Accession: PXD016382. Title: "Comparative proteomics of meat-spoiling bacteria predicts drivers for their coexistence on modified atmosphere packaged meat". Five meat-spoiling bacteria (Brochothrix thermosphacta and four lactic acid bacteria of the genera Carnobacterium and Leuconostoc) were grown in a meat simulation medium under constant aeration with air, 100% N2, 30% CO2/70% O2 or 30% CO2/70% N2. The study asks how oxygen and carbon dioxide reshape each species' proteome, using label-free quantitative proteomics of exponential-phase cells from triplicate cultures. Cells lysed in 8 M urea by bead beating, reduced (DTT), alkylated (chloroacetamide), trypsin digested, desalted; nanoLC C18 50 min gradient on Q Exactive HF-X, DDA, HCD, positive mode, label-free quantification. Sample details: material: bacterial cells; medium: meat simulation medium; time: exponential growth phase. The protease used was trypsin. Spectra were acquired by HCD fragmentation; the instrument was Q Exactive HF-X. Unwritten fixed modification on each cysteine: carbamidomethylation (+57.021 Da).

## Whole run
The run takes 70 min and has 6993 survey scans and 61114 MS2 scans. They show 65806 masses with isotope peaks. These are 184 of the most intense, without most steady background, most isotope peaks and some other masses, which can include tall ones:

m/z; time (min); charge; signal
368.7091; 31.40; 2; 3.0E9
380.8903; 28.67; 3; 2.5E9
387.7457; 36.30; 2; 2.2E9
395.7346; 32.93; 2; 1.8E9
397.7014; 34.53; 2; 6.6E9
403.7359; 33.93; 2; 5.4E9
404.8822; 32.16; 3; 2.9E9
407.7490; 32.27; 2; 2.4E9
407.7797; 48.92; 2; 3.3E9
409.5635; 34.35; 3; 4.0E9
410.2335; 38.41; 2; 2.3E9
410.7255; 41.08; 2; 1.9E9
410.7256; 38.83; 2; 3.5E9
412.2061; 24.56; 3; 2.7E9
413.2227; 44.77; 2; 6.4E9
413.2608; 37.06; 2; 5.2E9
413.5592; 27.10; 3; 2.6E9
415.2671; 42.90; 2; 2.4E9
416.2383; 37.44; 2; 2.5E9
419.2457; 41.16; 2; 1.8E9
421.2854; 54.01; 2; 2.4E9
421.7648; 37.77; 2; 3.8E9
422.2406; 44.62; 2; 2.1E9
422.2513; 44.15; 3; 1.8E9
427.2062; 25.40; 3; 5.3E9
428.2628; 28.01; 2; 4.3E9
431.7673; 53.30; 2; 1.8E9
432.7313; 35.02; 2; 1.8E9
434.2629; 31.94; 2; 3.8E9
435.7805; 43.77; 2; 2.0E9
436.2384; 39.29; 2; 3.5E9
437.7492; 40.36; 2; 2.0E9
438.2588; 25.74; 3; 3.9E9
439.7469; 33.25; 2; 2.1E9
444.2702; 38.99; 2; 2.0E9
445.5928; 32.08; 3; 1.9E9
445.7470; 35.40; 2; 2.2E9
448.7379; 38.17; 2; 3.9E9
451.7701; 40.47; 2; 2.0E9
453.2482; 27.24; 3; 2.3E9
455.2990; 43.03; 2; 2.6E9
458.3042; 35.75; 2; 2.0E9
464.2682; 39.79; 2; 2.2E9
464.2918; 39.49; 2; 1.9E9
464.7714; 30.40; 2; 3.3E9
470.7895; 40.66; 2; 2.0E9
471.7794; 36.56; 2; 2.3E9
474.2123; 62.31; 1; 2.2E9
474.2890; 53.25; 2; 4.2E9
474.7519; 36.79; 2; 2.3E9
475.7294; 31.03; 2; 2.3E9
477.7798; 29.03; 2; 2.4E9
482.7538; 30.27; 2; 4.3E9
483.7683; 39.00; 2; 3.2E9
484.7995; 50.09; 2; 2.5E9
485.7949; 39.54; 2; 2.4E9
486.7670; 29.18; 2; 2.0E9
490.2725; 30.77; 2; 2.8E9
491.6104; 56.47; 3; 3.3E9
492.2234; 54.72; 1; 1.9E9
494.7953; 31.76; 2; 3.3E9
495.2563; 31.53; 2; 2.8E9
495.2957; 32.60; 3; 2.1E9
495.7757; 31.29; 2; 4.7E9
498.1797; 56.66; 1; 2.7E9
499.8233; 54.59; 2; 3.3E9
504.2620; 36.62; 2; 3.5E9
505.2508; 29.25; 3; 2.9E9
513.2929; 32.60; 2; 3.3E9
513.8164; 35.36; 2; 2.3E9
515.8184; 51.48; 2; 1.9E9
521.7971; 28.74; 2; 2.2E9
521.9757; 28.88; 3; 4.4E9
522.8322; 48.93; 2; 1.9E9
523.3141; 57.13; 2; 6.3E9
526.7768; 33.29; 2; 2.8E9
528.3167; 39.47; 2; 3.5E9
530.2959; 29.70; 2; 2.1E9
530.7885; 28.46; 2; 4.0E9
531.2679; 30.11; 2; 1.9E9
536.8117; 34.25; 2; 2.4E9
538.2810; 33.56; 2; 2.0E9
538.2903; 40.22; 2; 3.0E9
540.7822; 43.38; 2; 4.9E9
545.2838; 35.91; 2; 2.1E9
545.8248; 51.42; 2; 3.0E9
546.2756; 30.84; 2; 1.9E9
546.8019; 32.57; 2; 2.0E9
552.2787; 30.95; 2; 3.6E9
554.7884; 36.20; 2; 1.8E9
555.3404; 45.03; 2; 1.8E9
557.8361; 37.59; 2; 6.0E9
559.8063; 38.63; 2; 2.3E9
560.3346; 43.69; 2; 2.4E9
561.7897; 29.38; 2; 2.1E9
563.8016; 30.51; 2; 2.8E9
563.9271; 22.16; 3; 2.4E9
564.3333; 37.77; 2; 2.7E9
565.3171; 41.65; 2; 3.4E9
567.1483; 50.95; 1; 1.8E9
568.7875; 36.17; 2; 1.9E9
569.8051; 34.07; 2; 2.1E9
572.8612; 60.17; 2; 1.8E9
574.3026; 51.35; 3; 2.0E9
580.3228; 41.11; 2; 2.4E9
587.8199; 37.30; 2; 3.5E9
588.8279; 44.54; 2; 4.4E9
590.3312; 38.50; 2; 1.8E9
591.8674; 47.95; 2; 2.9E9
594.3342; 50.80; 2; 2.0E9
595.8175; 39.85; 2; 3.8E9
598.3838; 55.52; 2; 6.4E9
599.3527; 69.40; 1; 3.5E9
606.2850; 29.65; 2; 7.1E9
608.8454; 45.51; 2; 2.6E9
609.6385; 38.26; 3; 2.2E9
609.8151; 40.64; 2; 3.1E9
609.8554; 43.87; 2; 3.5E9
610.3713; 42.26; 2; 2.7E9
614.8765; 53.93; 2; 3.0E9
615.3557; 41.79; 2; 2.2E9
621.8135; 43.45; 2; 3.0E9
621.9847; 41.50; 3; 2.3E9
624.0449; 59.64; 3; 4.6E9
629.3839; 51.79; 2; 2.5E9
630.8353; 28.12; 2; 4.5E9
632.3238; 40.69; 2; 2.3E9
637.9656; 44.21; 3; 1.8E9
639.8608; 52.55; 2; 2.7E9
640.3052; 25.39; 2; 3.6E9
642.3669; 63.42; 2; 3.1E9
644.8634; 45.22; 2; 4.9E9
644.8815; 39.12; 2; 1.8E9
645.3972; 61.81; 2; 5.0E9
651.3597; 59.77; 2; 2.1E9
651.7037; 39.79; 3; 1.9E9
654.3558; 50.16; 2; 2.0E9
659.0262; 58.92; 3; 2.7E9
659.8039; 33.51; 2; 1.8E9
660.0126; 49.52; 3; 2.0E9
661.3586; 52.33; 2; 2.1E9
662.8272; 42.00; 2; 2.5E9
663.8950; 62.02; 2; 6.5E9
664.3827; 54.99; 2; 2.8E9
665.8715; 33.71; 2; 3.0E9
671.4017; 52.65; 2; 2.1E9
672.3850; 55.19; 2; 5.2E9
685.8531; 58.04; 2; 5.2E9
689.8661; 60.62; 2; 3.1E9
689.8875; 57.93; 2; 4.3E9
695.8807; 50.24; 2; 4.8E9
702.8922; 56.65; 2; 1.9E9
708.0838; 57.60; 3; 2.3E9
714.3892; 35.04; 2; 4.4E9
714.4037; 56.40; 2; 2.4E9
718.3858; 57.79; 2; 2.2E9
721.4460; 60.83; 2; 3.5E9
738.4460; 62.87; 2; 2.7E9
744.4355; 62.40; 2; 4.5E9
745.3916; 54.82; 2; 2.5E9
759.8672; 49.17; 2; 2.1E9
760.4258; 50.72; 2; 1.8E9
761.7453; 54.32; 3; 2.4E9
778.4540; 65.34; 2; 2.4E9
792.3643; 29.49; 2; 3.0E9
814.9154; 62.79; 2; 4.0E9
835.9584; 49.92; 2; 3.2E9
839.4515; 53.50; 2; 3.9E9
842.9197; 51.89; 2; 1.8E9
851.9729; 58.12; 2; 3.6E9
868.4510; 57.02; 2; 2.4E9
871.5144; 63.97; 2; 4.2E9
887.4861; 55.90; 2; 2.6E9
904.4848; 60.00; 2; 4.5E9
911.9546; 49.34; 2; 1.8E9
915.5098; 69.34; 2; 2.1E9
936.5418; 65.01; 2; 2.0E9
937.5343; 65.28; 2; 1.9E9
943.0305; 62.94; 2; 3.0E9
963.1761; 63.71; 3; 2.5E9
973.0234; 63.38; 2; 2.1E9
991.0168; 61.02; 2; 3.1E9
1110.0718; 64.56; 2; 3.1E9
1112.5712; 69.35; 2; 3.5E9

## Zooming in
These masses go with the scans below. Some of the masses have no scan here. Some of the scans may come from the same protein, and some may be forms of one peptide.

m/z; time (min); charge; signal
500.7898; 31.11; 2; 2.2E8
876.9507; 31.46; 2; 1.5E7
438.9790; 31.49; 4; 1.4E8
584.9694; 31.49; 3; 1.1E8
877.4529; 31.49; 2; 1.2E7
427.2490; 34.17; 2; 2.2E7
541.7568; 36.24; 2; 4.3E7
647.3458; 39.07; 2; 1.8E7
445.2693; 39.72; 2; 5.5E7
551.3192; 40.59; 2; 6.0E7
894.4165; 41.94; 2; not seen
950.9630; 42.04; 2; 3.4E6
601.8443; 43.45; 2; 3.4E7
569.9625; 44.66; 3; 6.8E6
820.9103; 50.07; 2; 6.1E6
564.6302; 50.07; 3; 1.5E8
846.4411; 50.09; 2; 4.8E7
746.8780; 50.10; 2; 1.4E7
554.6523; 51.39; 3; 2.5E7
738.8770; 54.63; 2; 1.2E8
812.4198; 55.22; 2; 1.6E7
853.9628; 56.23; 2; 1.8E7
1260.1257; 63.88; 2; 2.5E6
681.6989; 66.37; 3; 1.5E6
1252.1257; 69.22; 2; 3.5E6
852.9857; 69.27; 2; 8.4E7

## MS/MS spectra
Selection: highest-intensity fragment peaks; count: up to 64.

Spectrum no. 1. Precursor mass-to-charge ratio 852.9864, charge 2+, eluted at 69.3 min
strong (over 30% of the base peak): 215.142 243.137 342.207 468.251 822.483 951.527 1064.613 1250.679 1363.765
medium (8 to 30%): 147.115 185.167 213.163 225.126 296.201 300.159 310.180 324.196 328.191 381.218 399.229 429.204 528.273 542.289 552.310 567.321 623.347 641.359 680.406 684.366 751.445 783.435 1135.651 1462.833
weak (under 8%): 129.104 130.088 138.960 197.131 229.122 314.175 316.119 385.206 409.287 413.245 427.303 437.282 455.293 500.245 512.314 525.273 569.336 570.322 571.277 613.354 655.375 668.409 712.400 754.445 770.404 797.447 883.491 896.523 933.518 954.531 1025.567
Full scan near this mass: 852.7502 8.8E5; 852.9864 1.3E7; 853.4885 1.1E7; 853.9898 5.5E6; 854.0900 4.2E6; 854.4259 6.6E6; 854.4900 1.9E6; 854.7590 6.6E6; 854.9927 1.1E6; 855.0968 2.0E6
Interpretation: EIVIDALEAALVSAYK [very high]
Source protein: Transcription termination/antitermination protein NusA (nusA, A0AAW8R895)
Explained peaks:
y1-H2O	129.10
y1-NH3	130.09
y1	147.12
int IV-CO	185.17
int IV	213.16
a2	215.14
b2-H2O	225.13
int ID	229.12
b2	243.14
int IDA	300.16
y2	310.18
int ALE	314.18
b3-H2O	324.20
int VID	328.19
b3	342.21
y3	381.22
int VIDA	399.23
int IDAL	413.25
int DALE	429.20
b4-H2O	437.28
b4	455.29
y4	468.25
b5-H2O	552.31
y5	567.32
b5	570.32
b6-H2O	623.35
b6	641.36
y6	680.41
y7	751.45
b7	754.45
y8	822.48
b8	883.49
y9-H2O	933.52
y9	951.53
b9	954.53
b10	1025.57
y10	1064.61
y11	1135.65
y12	1250.68
y13	1363.77
y14	1462.83

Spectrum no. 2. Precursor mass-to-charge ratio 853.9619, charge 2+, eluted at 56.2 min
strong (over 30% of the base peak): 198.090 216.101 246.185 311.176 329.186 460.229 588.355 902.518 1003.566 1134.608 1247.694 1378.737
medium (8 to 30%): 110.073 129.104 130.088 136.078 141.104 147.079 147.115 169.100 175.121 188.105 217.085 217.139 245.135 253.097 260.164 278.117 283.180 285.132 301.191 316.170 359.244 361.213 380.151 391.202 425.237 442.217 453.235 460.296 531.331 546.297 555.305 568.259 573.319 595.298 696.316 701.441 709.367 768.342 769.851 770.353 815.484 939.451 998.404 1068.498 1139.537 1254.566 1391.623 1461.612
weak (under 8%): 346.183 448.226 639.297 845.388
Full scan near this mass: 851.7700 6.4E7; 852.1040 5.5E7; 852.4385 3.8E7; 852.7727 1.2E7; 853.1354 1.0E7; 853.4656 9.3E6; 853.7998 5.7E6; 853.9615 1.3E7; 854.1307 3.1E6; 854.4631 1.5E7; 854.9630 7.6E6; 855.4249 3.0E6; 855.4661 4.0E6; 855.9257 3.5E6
Interpretation: NTIMIMTSNLGATALR [very high]
Source protein: ATP-dependent Clp protease ATP-binding subunit ClpC (CKN69_07435, A0A2R7ZQK6)
Explained peaks:
y1	175.12
a2	188.11
b2-H2O	198.09
b2	216.10
int IM-CO	217.14
int IM	245.14
a3	301.19
b3-H2O	311.18
b3	329.19
int TIM	346.18
y3	359.24
b4-H2O	442.22
b4	460.23
y4	460.30
y5	531.33
b5-H2O	555.31
b5	573.32
y6	588.36
y7	701.44
y8	815.48
y9	902.52
y10	1003.57
y11	1134.61
y12	1247.69
y13	1378.74

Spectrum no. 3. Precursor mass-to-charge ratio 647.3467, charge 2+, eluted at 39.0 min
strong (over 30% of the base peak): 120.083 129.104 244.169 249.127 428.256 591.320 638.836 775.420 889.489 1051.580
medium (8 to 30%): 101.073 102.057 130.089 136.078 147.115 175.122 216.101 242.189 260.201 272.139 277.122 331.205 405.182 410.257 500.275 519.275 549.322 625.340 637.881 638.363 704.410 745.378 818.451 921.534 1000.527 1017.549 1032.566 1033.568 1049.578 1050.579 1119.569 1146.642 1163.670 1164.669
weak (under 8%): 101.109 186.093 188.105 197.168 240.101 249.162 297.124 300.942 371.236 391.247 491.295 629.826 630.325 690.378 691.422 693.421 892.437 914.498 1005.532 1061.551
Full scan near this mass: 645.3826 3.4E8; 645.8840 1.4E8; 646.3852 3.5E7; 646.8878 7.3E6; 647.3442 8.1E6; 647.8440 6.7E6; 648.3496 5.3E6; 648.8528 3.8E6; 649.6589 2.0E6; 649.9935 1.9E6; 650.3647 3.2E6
Interpretation: NTFRPEFINR [high]
Source protein: ATP-dependent Clp protease ATP-binding subunit ClpC (CKN69_07435, A0A2R7ZQK6)
Explained peaks:
imm. E	102.06
imm. F	120.08
y1	175.12
a2	188.11
b2	216.10
y2-NH3	272.14
b4	519.28
y4	549.32
prec-NH3++	638.84
b6	745.38
y6	775.42
b7	892.44
y7-NH3	914.50
b8	1005.53
b9	1119.57
Probably co-isolated: FQQANLYPSPK/2 at m/z 646.84, with y1 147.12, y2 244.17, y3 331.21, y4 428.26, y5 591.32, y6 704.41, y7 818.45, y8 889.49, y9 1017.55

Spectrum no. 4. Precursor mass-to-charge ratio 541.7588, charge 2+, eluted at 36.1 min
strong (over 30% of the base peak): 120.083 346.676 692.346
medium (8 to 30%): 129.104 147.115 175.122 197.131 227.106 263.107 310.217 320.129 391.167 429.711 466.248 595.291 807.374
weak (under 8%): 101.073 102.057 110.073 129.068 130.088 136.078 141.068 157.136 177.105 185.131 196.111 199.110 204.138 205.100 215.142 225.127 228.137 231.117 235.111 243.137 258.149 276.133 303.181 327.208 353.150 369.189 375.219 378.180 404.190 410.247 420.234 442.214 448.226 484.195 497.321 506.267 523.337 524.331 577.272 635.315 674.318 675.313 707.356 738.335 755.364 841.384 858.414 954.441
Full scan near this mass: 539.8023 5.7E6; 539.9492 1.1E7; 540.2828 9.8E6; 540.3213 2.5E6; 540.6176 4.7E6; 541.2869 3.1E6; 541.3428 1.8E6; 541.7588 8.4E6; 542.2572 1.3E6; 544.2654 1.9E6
Interpretation: AGFDPEYGAR [very high]
Source protein: ATP-dependent Clp protease ATP-binding subunit ClpC (CKN69_07435, A0A2R7ZQK6)
Explained peaks:
a2	101.07
imm. E	102.06
imm. F	120.08
b2	129.07
imm. Y	136.08
y1	175.12
int GF-CO	177.11
int PE-CO	199.11
int GF	205.10
int PE	227.11
int FD-CO	235.11
int FD	263.11
y3	303.18
int GFD	320.13
y6++	346.68
b4	391.17
y7++	404.19
y4	466.25
y5	595.29
y6-NH3	675.31
y6	692.35
y7	807.37
y8	954.44

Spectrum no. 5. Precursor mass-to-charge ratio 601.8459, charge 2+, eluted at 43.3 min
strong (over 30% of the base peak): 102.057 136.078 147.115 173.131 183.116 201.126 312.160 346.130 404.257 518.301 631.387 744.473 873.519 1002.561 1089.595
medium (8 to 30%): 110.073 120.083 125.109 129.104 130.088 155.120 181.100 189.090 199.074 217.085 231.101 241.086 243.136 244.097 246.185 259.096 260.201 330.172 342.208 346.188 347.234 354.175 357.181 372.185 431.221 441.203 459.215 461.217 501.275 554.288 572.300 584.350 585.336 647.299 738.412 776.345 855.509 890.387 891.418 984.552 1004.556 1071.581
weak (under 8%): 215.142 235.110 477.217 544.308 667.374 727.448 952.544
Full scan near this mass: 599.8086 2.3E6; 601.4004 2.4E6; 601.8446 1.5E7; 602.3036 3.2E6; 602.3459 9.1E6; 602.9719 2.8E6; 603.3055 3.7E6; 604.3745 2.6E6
Interpretation: LSEELLNGTVK [very high]
Source protein: ATP-dependent Clp protease ATP-binding subunit ClpC (CKN69_07435, A0A2R7ZQK6)
Explained peaks:
imm. E	102.06
y1-H2O	129.10
y1-NH3	130.09
y1	147.12
a2	173.13
b2-H2O	183.12
int SE-CO	189.09
int SE-H2O	199.07
b2	201.13
int EL-CO	215.14
int SE	217.09
int EE-CO	231.10
int EE-H2O	241.09
int EL	243.14
y2	246.19
int EE	259.10
b3-H2O	312.16
b3	330.17
int SEE	346.13
y3	347.23
y4	404.26
a4	431.22
b4-H2O	441.20
b4	459.22
y5-NH3	501.28
y5	518.30
a5	544.31
b5-H2O	554.29
b5	572.30
y6	631.39
b6-H2O	667.37
y7-NH3	727.45
y7	744.47
y8-H2O	855.51
y8	873.52
y9-H2O	984.55
y9	1002.56
y10-H2O	1071.58
y10	1089.60

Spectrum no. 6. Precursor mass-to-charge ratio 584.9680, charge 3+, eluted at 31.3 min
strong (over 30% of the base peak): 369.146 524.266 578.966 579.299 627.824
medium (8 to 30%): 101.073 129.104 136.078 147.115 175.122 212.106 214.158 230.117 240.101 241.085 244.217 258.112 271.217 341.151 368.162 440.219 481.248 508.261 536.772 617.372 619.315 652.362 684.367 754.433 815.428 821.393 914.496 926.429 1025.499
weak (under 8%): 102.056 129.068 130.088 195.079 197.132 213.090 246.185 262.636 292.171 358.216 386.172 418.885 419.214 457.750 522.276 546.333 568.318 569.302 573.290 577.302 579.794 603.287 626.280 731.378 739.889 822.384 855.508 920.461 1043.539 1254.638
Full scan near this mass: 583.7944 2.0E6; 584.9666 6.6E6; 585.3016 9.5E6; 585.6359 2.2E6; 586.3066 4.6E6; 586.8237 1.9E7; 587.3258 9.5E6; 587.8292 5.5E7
Interpretation: QEQIPNEVYKPHDR [very high]
Source protein: Transcription termination/antitermination protein NusA (nusA, A0AAW8R895)
Explained peaks:
a1	101.07
imm. E	102.06
imm. Y	136.08
y1	175.12
int PN	212.11
a2	230.12
b2-H2O	240.10
b2-NH3	241.09
b2	258.11
y4++	262.64
int YK	292.17
int PNE	341.15
b3-H2O	368.16
b3-NH3	369.15
b3	386.17
int PNEV	440.22
y7++	457.75
b4-H2O	481.25
y8++	522.28
y4	524.27
prec-H2O+++	578.97
y9++	579.30
int PNEVY	603.29
y10-NH3++	619.32
y10++	627.82
y5	652.36
y11++	684.37
int PNEVYK	731.38
y12-NH3++	739.89
y6	815.43
b7-H2O	821.39
y7	914.50
b8-H2O	920.46
y8	1043.54
y10	1254.64

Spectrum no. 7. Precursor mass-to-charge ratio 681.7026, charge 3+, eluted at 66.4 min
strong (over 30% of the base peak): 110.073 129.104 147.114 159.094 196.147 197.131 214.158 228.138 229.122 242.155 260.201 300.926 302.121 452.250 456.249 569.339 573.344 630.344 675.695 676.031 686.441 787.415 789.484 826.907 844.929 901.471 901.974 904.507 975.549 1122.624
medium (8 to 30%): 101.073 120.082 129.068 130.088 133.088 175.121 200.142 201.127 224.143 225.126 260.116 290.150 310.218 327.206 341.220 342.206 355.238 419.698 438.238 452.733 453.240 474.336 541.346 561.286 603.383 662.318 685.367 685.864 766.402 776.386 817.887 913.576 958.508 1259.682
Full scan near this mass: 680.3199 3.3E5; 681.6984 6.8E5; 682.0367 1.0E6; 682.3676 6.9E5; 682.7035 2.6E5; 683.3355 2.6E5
Interpretation: QLIDWQHFADSVETIIK [very high]
Source protein: PadR family transcriptional regulator (CKN69_02175, A0A2R8A2M7)
Explained peaks:
a1	101.07
imm. H	110.07
imm. F	120.08
y1-H2O	129.10
y1-NH3	130.09
y1	147.11
imm. W	159.09
int ID-CO	201.13
a2	214.16
b2-H2O	224.14
b2-NH3	225.13
int ID	229.12
b2	242.16
y2	260.20
int LID	342.21
b3	355.24
b4-H2O	452.25
b4-NH3	453.24
y4	474.34
b9-H2O++	561.29
y5	603.38
y11++	630.34
b11-H2O++	662.32
prec-H2O+++	675.70
prec-NH3+++	676.03
y12-H2O++	685.37
y12-NH3++	685.86
b6-H2O	766.40
b13-H2O++	776.39
y13++	787.42
y7	789.48
b14-H2O++	826.91
y14++	844.93
y15++	901.47
y15++ 13C	901.97
y8	904.51
y9	975.55
y10	1122.62
y11	1259.68

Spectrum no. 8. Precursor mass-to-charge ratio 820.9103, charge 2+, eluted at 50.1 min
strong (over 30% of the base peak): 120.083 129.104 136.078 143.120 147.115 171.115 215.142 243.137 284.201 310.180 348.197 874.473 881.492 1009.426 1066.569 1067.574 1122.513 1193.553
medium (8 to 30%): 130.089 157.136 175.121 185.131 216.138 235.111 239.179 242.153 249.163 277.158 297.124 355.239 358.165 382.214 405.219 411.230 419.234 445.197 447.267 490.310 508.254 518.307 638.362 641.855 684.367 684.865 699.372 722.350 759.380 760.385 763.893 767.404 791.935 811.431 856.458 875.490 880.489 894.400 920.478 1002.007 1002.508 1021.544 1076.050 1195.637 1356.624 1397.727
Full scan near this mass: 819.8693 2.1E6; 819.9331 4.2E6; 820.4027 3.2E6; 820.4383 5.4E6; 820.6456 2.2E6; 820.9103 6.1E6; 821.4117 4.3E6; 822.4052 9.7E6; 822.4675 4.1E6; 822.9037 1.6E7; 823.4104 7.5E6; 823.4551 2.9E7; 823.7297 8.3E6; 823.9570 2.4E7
Interpretation: ALSEAM[Oxidation]FGSEEALIR at M+1 [very low]
Source protein: ATP-dependent Clp protease ATP-binding subunit ClpC (CKN69_07435, A0A2R7ZQK6), if the peptide is right
Explained peaks:
imm. F	120.08
a2	157.14
y1	175.12
b2	185.13
y8-H2O	856.46
y8	874.47
y9	1021.54

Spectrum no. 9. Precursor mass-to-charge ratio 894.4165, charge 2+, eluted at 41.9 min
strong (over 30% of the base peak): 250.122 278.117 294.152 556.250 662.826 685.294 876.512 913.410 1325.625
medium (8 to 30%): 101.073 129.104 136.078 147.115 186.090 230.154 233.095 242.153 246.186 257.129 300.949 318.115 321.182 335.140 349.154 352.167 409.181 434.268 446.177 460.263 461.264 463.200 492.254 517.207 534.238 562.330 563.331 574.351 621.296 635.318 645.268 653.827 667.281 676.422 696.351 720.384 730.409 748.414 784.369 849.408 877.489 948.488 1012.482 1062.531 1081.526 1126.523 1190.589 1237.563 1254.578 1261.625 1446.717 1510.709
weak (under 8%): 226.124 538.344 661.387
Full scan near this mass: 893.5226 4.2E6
Interpretation: NYGQAQNVEVEFDM[Oxidation]K [very high]
Source protein: Transcription termination/antitermination protein NusA (nusA, A0AAW8R895)
Explained peaks:
imm. Q	101.07
y1-H2O	129.10
imm. Y	136.08
y1	147.12
int GQ	186.09
y2-CH4SO	230.15
a2	250.12
int GQA	257.13
b2	278.12
y2	294.15
b3-NH3	318.12
b3	335.14
int YGQ	349.15
y3	409.18
b4-NH3	446.18
b4	463.20
y4-CH4SO	492.25
b5-NH3	517.21
b5	534.24
y4	556.25
y5-CH4SO	621.30
b6-NH3	645.27
y5-H2O	667.28
y5	685.29
y6	784.37
y7-CH4SO	849.41
y7	913.41
y8	1012.48
y9-CH4SO	1062.53
y9	1126.52
y10-CH4SO	1190.59
y10-NH3	1237.56
y10	1254.58
y11-CH4SO	1261.63
y11	1325.63
y13	1510.71

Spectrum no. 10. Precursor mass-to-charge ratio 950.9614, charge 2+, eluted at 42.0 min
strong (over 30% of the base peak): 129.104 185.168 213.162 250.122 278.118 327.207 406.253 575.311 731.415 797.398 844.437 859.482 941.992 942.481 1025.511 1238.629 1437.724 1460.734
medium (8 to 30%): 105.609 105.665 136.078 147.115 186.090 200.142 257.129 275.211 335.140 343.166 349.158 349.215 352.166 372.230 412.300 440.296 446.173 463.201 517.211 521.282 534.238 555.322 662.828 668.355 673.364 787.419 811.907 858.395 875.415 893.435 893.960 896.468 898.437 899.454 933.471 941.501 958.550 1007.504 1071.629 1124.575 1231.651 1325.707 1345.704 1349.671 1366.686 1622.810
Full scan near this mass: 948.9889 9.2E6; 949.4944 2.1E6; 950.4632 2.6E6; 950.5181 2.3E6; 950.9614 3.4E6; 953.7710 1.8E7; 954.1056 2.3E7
Interpretation: NYGQAQNVEVEFDMKK at M+1 [very high]
Source protein: Transcription termination/antitermination protein NusA (nusA, A0AAW8R895)
Explained peaks:
y1-H2O	129.10
imm. Y	136.08
y1	147.12
int GQ	186.09
a2	250.12
int GQA	257.13
y2	275.21
b2	278.12
b3	335.14
int NVE	343.17
int YGQ	349.16
y3	406.25
b4-NH3	446.17
b4	463.20
b5-NH3	517.21
y4	521.28
b5	534.24
y5	668.36
y6	797.40
y14++	811.91
b8	875.42
y15++	893.44
y7	896.47
y8-H2O	1007.50
y8	1025.51
y9	1124.58
y10	1238.63
y11-NH3	1349.67
y11	1366.69
y12	1437.72
y14	1622.81

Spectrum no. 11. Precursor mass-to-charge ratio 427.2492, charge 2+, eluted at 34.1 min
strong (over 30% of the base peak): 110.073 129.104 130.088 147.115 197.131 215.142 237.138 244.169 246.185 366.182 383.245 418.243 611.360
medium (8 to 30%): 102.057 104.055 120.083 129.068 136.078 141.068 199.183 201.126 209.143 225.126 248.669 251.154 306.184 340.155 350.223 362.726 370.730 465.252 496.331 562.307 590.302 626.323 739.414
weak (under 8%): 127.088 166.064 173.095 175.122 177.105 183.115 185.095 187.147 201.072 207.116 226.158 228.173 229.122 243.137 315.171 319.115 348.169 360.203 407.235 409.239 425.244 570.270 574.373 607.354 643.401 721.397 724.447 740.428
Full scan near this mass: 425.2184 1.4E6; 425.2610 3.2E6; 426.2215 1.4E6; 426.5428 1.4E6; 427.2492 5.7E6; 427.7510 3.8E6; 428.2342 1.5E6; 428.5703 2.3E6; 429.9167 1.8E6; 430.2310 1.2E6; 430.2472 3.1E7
Interpretation: ELDIHVK [very high]
Source protein: ATP-dependent Clp protease ATP-binding subunit ClpC (CKN69_07435, A0A2R7ZQK6)
Explained peaks:
a1	102.06
imm. H	110.07
y1-H2O	129.10
y1-NH3	130.09
y1	147.12
int LD-CO	201.13
int HV-CO	209.14
a2	215.14
b2-H2O	225.13
y2-H2O	228.17
int LD	229.12
int HV	237.14
b2	243.14
y2	246.19
y4++	248.67
int IH	251.15
y5++	306.18
b3-H2O	340.16
int IHV	350.22
y6++	362.73
int DIH	366.18
y3	383.25
prec-H2O++	418.24
int DIHV	465.25
y4	496.33
b5-H2O	590.30
y5	611.36
y6	724.45

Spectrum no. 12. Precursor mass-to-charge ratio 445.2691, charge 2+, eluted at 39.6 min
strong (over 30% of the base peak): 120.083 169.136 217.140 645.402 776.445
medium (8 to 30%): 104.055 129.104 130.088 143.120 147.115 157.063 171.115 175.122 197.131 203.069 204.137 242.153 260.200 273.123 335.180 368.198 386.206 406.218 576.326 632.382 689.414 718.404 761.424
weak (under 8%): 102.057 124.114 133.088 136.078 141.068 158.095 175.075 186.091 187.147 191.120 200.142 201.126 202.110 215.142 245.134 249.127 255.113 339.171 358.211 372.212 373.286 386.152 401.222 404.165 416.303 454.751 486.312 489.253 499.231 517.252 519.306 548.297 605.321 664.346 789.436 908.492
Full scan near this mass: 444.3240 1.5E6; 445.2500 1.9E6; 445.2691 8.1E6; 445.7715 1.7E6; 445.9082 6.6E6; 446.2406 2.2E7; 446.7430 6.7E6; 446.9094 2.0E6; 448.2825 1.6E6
Interpretation: LMGNTIIK [very high]
Source protein: ATP-dependent Clp protease ATP-binding subunit ClpC (CKN69_07435, A0A2R7ZQK6)
Explained peaks:
imm. M	104.06
y1-H2O	129.10
y1-NH3	130.09
y1	147.12
a2	217.14
b2	245.13
int GNT-H2O	255.11
y2	260.20
int GNT	273.12
y3	373.29
int GNTI	386.21
int MGNT	404.17
a5	489.25
b5	517.25
y6	645.40
y7	776.45
Probably co-isolated: ELNAFESEIRK/3 at m/z 445.91, with y3 416.30, y5 632.38, y6 761.42, y7 908.49

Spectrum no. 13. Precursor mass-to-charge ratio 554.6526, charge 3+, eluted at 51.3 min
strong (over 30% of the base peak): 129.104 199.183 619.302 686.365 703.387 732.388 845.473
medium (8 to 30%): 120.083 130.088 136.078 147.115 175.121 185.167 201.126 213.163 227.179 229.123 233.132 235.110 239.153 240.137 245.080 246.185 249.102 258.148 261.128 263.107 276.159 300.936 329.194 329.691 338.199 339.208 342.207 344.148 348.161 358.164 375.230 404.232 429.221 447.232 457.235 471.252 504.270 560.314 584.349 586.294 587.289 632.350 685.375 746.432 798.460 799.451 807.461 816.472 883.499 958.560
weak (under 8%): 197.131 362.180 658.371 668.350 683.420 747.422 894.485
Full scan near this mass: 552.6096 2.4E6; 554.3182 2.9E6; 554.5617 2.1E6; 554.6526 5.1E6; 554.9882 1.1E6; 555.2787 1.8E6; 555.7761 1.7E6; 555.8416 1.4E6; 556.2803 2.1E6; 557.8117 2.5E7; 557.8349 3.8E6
Interpretation: QKPYSVILLDEVEK at M+1 [very high]
Source protein: ATP-dependent Clp protease ATP-binding subunit ClpC (CKN69_07435, A0A2R7ZQK6)
Explained peaks:
b2-H2O++	120.08
y1-H2O	129.10
y1-NH3	130.09
imm. Y	136.08
y1	147.12
int VI-CO	185.17
int IL-CO	199.18
int LD-CO	201.13
int VI	213.16
int IL	227.18
int LD	229.12
int PY-CO	233.13
b2-H2O	239.15
b2-NH3	240.14
int DE	245.08
y2-H2O	258.15
int PY	261.13
y2	276.16
int LLD	342.21
int DEV	344.15
int PYS	348.16
int LDE	358.16
y3	375.23
int PYSV	447.23
int LDEV	457.24
int LLDE	471.25
y4	504.27
int PYSVI	560.31
b5-NH3	587.29
y5	619.30
b6-H2O	685.38
b6-NH3	686.37
b6	703.39
y6	732.39
b7-H2O	798.46
b7-NH3	799.45
b7	816.47
y7	845.47
y8	958.56

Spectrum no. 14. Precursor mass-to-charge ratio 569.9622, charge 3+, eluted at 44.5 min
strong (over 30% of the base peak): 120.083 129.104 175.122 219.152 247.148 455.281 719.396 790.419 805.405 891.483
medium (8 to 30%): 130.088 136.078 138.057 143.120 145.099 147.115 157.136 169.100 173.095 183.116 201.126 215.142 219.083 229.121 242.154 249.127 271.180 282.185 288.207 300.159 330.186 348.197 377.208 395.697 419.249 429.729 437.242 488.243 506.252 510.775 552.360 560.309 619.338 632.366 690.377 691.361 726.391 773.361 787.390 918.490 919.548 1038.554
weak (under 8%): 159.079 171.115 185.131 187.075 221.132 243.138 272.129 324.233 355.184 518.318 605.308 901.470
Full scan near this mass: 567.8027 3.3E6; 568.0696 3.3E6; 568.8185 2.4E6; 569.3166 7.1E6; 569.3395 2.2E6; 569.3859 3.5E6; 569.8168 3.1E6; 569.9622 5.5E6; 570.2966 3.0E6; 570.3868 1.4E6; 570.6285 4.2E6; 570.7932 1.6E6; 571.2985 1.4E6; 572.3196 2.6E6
Interpretation: SKEM[Oxidation]LNALDALETEK [very high]
Source protein: Transcription termination/antitermination protein NusA (nusA, A0AAW8R895)
Explained peaks:
y1-H2O	129.10
y1-NH3	130.09
y1	147.12
b3++	173.10
int ALD	300.16
y3	377.21
b7++	395.70
y4-H2O	488.24
y4	506.25
b5	605.31
y5	619.34
y6	690.38
b7-CH4SO	726.39
b7-NH3	773.36
y7-H2O	787.39
y7	805.41
y8-NH3	901.47
y8	918.49

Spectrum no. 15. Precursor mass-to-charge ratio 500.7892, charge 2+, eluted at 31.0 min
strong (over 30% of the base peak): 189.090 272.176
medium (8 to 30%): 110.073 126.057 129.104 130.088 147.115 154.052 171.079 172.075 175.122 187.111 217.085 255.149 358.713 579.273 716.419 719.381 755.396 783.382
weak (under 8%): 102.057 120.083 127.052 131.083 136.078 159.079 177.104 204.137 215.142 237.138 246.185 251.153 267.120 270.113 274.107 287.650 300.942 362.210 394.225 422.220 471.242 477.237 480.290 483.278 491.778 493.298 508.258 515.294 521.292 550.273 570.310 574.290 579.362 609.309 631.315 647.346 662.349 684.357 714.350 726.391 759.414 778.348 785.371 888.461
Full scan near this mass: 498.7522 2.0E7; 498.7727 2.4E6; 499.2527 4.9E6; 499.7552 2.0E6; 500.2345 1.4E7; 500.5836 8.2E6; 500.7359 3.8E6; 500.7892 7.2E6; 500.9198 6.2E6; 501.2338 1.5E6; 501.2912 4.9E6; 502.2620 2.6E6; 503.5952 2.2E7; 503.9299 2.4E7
Interpretation: GNIHVYAVK [very high]
Source protein: Transcription termination/antitermination protein NusA (nusA, A0AAW8R895)
Explained peaks:
imm. H	110.07
y1-H2O	129.10
y1-NH3	130.09
imm. Y	136.08
y1	147.12
b2	172.08
y2	246.19
y6++	358.71
a4	394.23
b4	422.22
int HVYA	471.24
y4	480.29
a5	493.30
b5	521.29
y5	579.36
b6	684.36
y6	716.42
b7	755.40

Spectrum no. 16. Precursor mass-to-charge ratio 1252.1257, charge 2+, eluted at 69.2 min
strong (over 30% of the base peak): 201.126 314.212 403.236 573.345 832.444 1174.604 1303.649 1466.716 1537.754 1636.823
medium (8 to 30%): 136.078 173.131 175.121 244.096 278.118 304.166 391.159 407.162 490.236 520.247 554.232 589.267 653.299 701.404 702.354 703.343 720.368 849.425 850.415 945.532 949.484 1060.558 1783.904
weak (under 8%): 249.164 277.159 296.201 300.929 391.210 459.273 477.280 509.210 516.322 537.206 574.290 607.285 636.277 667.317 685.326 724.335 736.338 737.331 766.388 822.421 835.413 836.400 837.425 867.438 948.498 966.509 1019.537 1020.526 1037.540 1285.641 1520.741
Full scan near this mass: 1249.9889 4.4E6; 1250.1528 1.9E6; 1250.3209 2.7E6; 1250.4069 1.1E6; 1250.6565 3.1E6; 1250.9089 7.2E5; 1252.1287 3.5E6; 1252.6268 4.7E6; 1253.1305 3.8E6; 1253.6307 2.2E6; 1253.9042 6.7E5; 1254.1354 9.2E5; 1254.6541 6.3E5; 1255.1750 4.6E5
Interpretation: SIIYNEFVAYENDIMQGIVER [very high]
Source protein: Transcription termination/antitermination protein NusA (nusA, A0AAW8R895)
Explained peaks:
imm. Y	136.08
a2	173.13
y1	175.12
b2	201.13
int NE	244.10
int IY-CO	249.16
int IY	277.16
int YN	278.12
b3-H2O	296.20
y2	304.17
b3	314.21
y3	403.24
int YNE	407.16
b4	477.28
int NEFV	490.24
y4	516.32
int IYNE	520.25
int YNEF	554.23
y5	573.35
b5-NH3	574.29
y6	701.40
b6-H2O	702.35
b6-NH3	703.34
b6	720.37
y7	832.44
b7-H2O	849.43
b7-NH3	850.42
b7	867.44
y8	945.53
b8-H2O	948.50
b8-NH3	949.48
b8	966.51
b9-H2O	1019.54
b9-NH3	1020.53
b9	1037.54
y9	1060.56
y10	1174.60
y11-H2O	1285.64
y11	1303.65
y12	1466.72
y13	1537.75
y14	1636.82
y15	1783.90

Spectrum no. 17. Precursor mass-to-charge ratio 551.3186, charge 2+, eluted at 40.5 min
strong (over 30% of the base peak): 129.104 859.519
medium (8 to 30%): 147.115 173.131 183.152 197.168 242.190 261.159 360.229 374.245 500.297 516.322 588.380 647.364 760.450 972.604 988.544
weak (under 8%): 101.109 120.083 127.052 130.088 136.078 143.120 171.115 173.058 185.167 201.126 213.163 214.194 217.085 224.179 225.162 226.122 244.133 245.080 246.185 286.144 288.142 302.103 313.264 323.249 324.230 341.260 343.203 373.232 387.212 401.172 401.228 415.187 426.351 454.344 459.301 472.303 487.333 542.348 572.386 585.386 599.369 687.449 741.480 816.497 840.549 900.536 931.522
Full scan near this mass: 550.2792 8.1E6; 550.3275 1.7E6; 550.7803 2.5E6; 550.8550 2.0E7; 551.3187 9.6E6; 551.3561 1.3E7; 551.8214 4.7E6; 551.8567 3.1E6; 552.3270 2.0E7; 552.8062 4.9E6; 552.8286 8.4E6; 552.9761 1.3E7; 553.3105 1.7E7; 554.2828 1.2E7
Interpretation: IGDEVTIGAVK [very high]
Source protein: ATP-dependent Clp protease ATP-binding subunit ClpC (CKN69_07435, A0A2R7ZQK6)
Explained peaks:
imm. K	101.11
y1-H2O	129.10
y1-NH3	130.09
a2	143.12
y1	147.12
b2	171.12
y2	246.19
b3	286.14
y4	374.25
b4	415.19
y5	487.33
y6	588.38
y7	687.45
y8	816.50
y9	931.52
y10	988.54
Probably co-isolated: KIVIMGVVNK/2 at m/z 550.85, with b2 242.19, y2 261.16, b3 341.26, y3 360.23, b4 454.34, y4 459.30, y5 516.32, b5 585.39, y6 647.36, b7 741.48, y7 760.45, b8 840.55, y8 859.52, y9 972.60

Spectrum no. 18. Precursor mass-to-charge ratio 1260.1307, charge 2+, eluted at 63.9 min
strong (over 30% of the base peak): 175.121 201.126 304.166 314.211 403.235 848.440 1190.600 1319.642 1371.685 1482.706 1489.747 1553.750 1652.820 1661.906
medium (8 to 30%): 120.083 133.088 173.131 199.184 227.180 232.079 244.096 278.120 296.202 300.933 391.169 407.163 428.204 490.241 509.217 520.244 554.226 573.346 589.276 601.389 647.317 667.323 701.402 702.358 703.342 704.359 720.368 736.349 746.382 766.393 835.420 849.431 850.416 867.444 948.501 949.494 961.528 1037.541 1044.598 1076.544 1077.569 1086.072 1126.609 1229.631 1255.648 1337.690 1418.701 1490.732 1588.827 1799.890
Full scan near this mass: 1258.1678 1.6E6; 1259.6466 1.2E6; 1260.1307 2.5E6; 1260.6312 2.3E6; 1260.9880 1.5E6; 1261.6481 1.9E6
Against scan 16, the neutral mass is about 16.01 Da heavier. Shared peaks include scan 16's b6, b7, b9, y1, y2, y3, y5 and y6. Shifted by that mass: that scan's y7 to 848.44, y8 to 961.53, y9 to 1076.54, y10 to 1190.60, y11 to 1319.64.
Interpretation: SIIYNEFVAYENDIM[Oxidation]QGIVER [very high]
Source protein: Transcription termination/antitermination protein NusA (nusA, A0AAW8R895)
Explained peaks:
imm. F	120.08
a2	173.13
y1	175.12
int II-CO	199.18
b2	201.13
int II	227.18
int NE	244.10
int YN	278.12
b3-H2O	296.20
y2	304.17
b3	314.21
int NEF	391.17
y3	403.24
int YNE	407.16
int IYNE	520.24
y5	573.35
y6	701.40
b6-H2O	702.36
b6-NH3	703.34
b6	720.37
y7	848.44
b7-H2O	849.43
b7-NH3	850.42
b7	867.44
b8-H2O	948.50
y8	961.53
b9	1037.54
y9	1076.54
y10	1190.60
y11-CH4SO	1255.65
y11	1319.64
y12-CH4SO	1418.70
y12	1482.71
y13-CH4SO	1489.75
y13	1553.75
y14-CH4SO	1588.83
y14	1652.82
y15	1799.89

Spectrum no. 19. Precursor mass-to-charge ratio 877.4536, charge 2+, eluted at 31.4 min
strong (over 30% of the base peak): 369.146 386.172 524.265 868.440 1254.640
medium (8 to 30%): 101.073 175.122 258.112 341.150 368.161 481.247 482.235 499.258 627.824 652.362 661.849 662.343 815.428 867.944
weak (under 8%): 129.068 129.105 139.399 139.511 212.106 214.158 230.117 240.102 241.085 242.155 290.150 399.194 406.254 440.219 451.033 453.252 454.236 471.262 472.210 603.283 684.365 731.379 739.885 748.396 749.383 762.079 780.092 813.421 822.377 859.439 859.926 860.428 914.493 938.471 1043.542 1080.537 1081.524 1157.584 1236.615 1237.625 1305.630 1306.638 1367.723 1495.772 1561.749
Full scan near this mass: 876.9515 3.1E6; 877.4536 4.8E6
Interpretation: QEQIPNEVYKPHDR at M+1 [very high]
Source protein: Transcription termination/antitermination protein NusA (nusA, A0AAW8R895)
Explained peaks:
a1	101.07
y1	175.12
int PN	212.11
int QI-CO	214.16
a2	230.12
b2-H2O	240.10
b2-NH3	241.09
int QI	242.16
b2	258.11
y2	290.15
int PNE	341.15
b3-H2O	368.16
b3-NH3	369.15
b3	386.17
int PNEV	440.22
int QIPN	453.25
int IPNE	454.24
a4	471.26
b4-H2O	481.25
b4-NH3	482.24
b4	499.26
y4	524.27
int PNEVY	603.28
y10++	627.82
y5	652.36
y11++	684.37
int PNEVYK	731.38
y12-NH3++	739.89
y12++	748.40
y6	815.43
b7-NH3	822.38
prec-H2O++	867.94
prec-NH3++	868.44
y7	914.49
b8	938.47
y8	1043.54
y9	1157.58
y10-NH3	1237.63
y10	1254.64
y11	1367.72
b13-NH3	1561.75

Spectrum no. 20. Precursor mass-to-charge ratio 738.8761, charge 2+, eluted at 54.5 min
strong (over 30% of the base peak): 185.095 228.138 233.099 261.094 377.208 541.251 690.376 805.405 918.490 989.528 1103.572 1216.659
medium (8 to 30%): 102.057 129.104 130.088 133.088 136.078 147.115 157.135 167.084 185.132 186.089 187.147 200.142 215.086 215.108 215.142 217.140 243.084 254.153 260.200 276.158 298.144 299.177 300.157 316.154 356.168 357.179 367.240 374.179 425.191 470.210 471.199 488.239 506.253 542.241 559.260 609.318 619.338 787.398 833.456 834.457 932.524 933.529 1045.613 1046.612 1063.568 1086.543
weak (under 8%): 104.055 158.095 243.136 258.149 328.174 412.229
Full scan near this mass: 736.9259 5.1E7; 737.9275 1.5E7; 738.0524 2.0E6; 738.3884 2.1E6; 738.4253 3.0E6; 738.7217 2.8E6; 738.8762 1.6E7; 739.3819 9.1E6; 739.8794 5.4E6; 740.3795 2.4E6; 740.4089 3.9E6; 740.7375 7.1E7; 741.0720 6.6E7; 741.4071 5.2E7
Compared with scan 14, this peptide measures about 231.13 Da lighter. Shared peaks include scan 14's y1, y3, y4, y5, y6, y7 and y8. Shifted by that mass: that scan's b5 to 374.18 (b3 here).
Interpretation: EMLNALDALETEK [very high]
Source protein: Transcription termination/antitermination protein NusA (nusA, A0AAW8R895)
Explained peaks:
a1	102.06
imm. M	104.06
y1-H2O	129.10
y1-NH3	130.09
y1	147.12
int AL-CO	157.14
int NA-CO	158.10
int AL	185.13
int NA	186.09
int LN-CO	200.14
int LE-CO	215.14
int LN	228.14
a2	233.10
b2-H2O	243.08
int LE	243.14
y2-H2O	258.15
b2	261.09
y2	276.16
int LNA	299.18
int ALD	300.16
b3-H2O	356.17
b3	374.18
y3	377.21
b4-H2O	470.21
b4-NH3	471.20
y4-H2O	488.24
y4	506.25
b5-H2O	541.25
b5	559.26
y5	619.34
y6	690.38
y7-H2O	787.40
y7	805.41
y8	918.49
y9	989.53
y10-NH3	1086.54
y10	1103.57
y11	1216.66

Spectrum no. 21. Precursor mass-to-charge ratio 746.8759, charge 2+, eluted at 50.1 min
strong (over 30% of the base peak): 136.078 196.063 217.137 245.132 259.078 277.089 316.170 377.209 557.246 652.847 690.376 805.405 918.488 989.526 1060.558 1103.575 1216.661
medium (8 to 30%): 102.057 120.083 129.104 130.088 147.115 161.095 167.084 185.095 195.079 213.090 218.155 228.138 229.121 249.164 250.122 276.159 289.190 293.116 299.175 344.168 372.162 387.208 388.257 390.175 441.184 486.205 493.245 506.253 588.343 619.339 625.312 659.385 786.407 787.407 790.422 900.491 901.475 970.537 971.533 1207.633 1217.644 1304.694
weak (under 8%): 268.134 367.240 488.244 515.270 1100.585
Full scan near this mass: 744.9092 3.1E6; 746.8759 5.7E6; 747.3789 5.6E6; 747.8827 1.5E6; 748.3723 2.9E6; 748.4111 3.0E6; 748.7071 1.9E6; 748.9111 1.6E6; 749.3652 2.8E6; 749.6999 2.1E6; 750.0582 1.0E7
Compared with scan 20, the neutral mass is about 16.00 Da heavier. The peaks in common include that scan's y4, y5, y6, y7, y8, y9, y10 and y11. Moved by the same mass: that scan's b2 to 277.09, b3 to 390.18.
Interpretation: EM[Oxidation]LNALDALETEK [very high]
Source protein: Transcription termination/antitermination protein NusA (nusA, A0AAW8R895)
Explained peaks:
a1	102.06
y1-H2O	129.10
y1-NH3	130.09
y1	147.12
b2-CH4SO	213.09
int LN	228.14
int LD	229.12
b2-H2O	259.08
y2	276.16
b2	277.09
int LNA	299.18
b3-H2O	372.16
y3	377.21
b3	390.18
b4-H2O	486.21
y4-H2O	488.24
y4	506.25
b5-H2O	557.25
y5	619.34
y6	690.38
y7	805.41
y8	918.49
y9	989.53
y10	1103.58
y11	1216.66

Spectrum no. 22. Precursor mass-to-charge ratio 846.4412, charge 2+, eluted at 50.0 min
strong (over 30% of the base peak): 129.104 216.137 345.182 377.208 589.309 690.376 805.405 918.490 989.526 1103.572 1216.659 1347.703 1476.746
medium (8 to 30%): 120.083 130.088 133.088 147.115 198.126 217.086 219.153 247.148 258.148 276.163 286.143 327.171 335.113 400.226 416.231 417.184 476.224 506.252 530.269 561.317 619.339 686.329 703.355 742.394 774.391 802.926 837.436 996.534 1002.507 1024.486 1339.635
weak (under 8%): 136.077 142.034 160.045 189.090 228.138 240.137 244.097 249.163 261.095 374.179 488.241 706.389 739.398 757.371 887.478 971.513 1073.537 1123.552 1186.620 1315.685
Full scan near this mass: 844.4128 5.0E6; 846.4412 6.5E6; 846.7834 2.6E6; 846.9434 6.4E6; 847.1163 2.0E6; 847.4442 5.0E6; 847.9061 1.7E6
Relative to scan 14, the neutral mass is about 16.00 Da lighter. Shared peaks include scan 14's y1, y3, y4, y5, y6, y7 and y8. Shifted by that mass: that scan's b5 to 589.31.
Interpretation: SKEMLNALDALETEK [very high]
Source protein: Transcription termination/antitermination protein NusA (nusA, A0AAW8R895)
Explained peaks:
y1-H2O	129.10
y1-NH3	130.09
y1	147.12
b2-H2O	198.13
b2	216.14
int LN	228.14
y2-H2O	258.15
int EM	261.10
y2	276.16
b3-H2O	327.17
b3	345.18
int EML	374.18
y3	377.21
b4	476.22
y4-H2O	488.24
y4	506.25
a5	561.32
b5	589.31
y5	619.34
b6-NH3	686.33
y6	690.38
b6	703.36
b7-NH3	757.37
b7	774.39
y14++	802.93
y7	805.41
prec-H2O++	837.44
b8	887.48
y8	918.49
y9-H2O	971.51
y9	989.53
b9	1002.51
b10	1073.54
y10	1103.57
b11	1186.62
y11	1216.66
b12	1315.69
y12	1347.70
y13	1476.75

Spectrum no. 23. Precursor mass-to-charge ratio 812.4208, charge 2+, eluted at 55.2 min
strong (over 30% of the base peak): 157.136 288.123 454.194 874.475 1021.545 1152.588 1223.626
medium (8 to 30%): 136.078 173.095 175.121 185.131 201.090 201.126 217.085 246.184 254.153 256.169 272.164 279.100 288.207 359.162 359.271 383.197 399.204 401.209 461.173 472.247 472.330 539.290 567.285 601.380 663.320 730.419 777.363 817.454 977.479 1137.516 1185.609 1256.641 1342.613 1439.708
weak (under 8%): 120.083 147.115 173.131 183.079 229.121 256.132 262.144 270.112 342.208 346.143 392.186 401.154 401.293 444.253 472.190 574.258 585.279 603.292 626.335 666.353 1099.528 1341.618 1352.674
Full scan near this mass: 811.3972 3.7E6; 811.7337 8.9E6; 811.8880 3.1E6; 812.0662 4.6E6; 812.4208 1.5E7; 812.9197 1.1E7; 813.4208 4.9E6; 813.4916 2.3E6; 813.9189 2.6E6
Interpretation: ALSEAMFGSEEALIR [very high]
Source protein: ATP-dependent Clp protease ATP-binding subunit ClpC (CKN69_07435, A0A2R7ZQK6)
Explained peaks:
imm. F	120.08
a2	157.14
int EA-CO	173.10
int LS-CO	173.13
y1	175.12
int EA-H2O	183.08
b2	185.13
int EA	201.09
int LS	201.13
int SE	217.09
b3-H2O	254.15
int SEA-H2O	270.11
b3	272.16
int SEA	288.12
y2	288.21
b4-H2O	383.20
b4	401.21
y3	401.29
a5	444.25
b5	472.25
y4	472.33
b6-H2O	585.28
y5	601.38
b6	603.29
y6	730.42
y7	817.45
y8	874.48
y9	1021.55
y10	1152.59
y11	1223.63
y12	1352.67
y13	1439.71

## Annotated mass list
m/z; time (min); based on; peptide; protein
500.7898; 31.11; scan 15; GNIHVYAVK; nusA
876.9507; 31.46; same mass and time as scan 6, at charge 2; QEQIPNEVYKPHDR; nusA
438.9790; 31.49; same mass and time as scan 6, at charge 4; QEQIPNEVYKPHDR; nusA
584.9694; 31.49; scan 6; QEQIPNEVYKPHDR; nusA
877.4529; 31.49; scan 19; QEQIPNEVYKPHDR at M+1; nusA
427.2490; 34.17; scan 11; ELDIHVK; ATP-dependent Clp protease ATP-binding subunit ClpC (A0A2R7ZQK6)
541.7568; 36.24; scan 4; AGFDPEYGAR; ATP-dependent Clp protease ATP-binding subunit ClpC (A0A2R7ZQK6)
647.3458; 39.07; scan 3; NTFRPEFINR; ATP-dependent Clp protease ATP-binding subunit ClpC (A0A2R7ZQK6)
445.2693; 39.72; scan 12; LMGNTIIK; ATP-dependent Clp protease ATP-binding subunit ClpC (A0A2R7ZQK6)
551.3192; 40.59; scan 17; IGDEVTIGAVK; ATP-dependent Clp protease ATP-binding subunit ClpC (A0A2R7ZQK6)
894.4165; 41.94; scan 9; NYGQAQNVEVEFDM[Oxidation]K; nusA
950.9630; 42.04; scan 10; NYGQAQNVEVEFDMKK at M+1; nusA
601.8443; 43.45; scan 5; LSEELLNGTVK; ATP-dependent Clp protease ATP-binding subunit ClpC (A0A2R7ZQK6)
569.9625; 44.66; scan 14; SKEM[Oxidation]LNALDALETEK; nusA
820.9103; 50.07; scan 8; ALSEAM[Oxidation]FGSEEALIR at M+1 (only a guess); ATP-dependent Clp protease ATP-binding subunit ClpC (A0A2R7ZQK6), if the peptide is right
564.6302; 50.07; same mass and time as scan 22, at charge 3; SKEMLNALDALETEK; nusA
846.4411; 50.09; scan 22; SKEMLNALDALETEK; nusA
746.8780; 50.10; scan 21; EM[Oxidation]LNALDALETEK; nusA
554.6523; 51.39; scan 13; QKPYSVILLDEVEK at M+1; ATP-dependent Clp protease ATP-binding subunit ClpC (A0A2R7ZQK6)
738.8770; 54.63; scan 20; EMLNALDALETEK; nusA
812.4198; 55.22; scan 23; ALSEAMFGSEEALIR; ATP-dependent Clp protease ATP-binding subunit ClpC (A0A2R7ZQK6)
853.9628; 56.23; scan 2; NTIMIMTSNLGATALR; ATP-dependent Clp protease ATP-binding subunit ClpC (A0A2R7ZQK6)
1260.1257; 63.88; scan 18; SIIYNEFVAYENDIM[Oxidation]QGIVER; nusA
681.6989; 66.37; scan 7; QLIDWQHFADSVETIIK; PadR family transcriptional regulator (A0A2R8A2M7)
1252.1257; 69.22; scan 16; SIIYNEFVAYENDIMQGIVER; nusA
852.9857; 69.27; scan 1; EIVIDALEAALVSAYK; nusA

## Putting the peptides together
- Scans 1, 6, 9, 10, 14, 15, 16, 18, 19, 20, 21 and 22: 8 peptides of Transcription termination/antitermination protein NusA (nusA, A0AAW8R895). These scans cover residues 2-16, 21-36, 38-62, 124-144 and 164-177 of its 425 residues.
- Scans 2, 3, 4, 5, 11, 12, 13, 17 and 23: 9 peptides of ATP-dependent Clp protease ATP-binding subunit ClpC (CKN69_07435, A0A2R7ZQK6). These scans cover residues 566-580, 617-630, 660-675, 704-713, 734-741, 745-751, 763-772 and 786-807 of its 827 residues. Scan 8 may belong here too.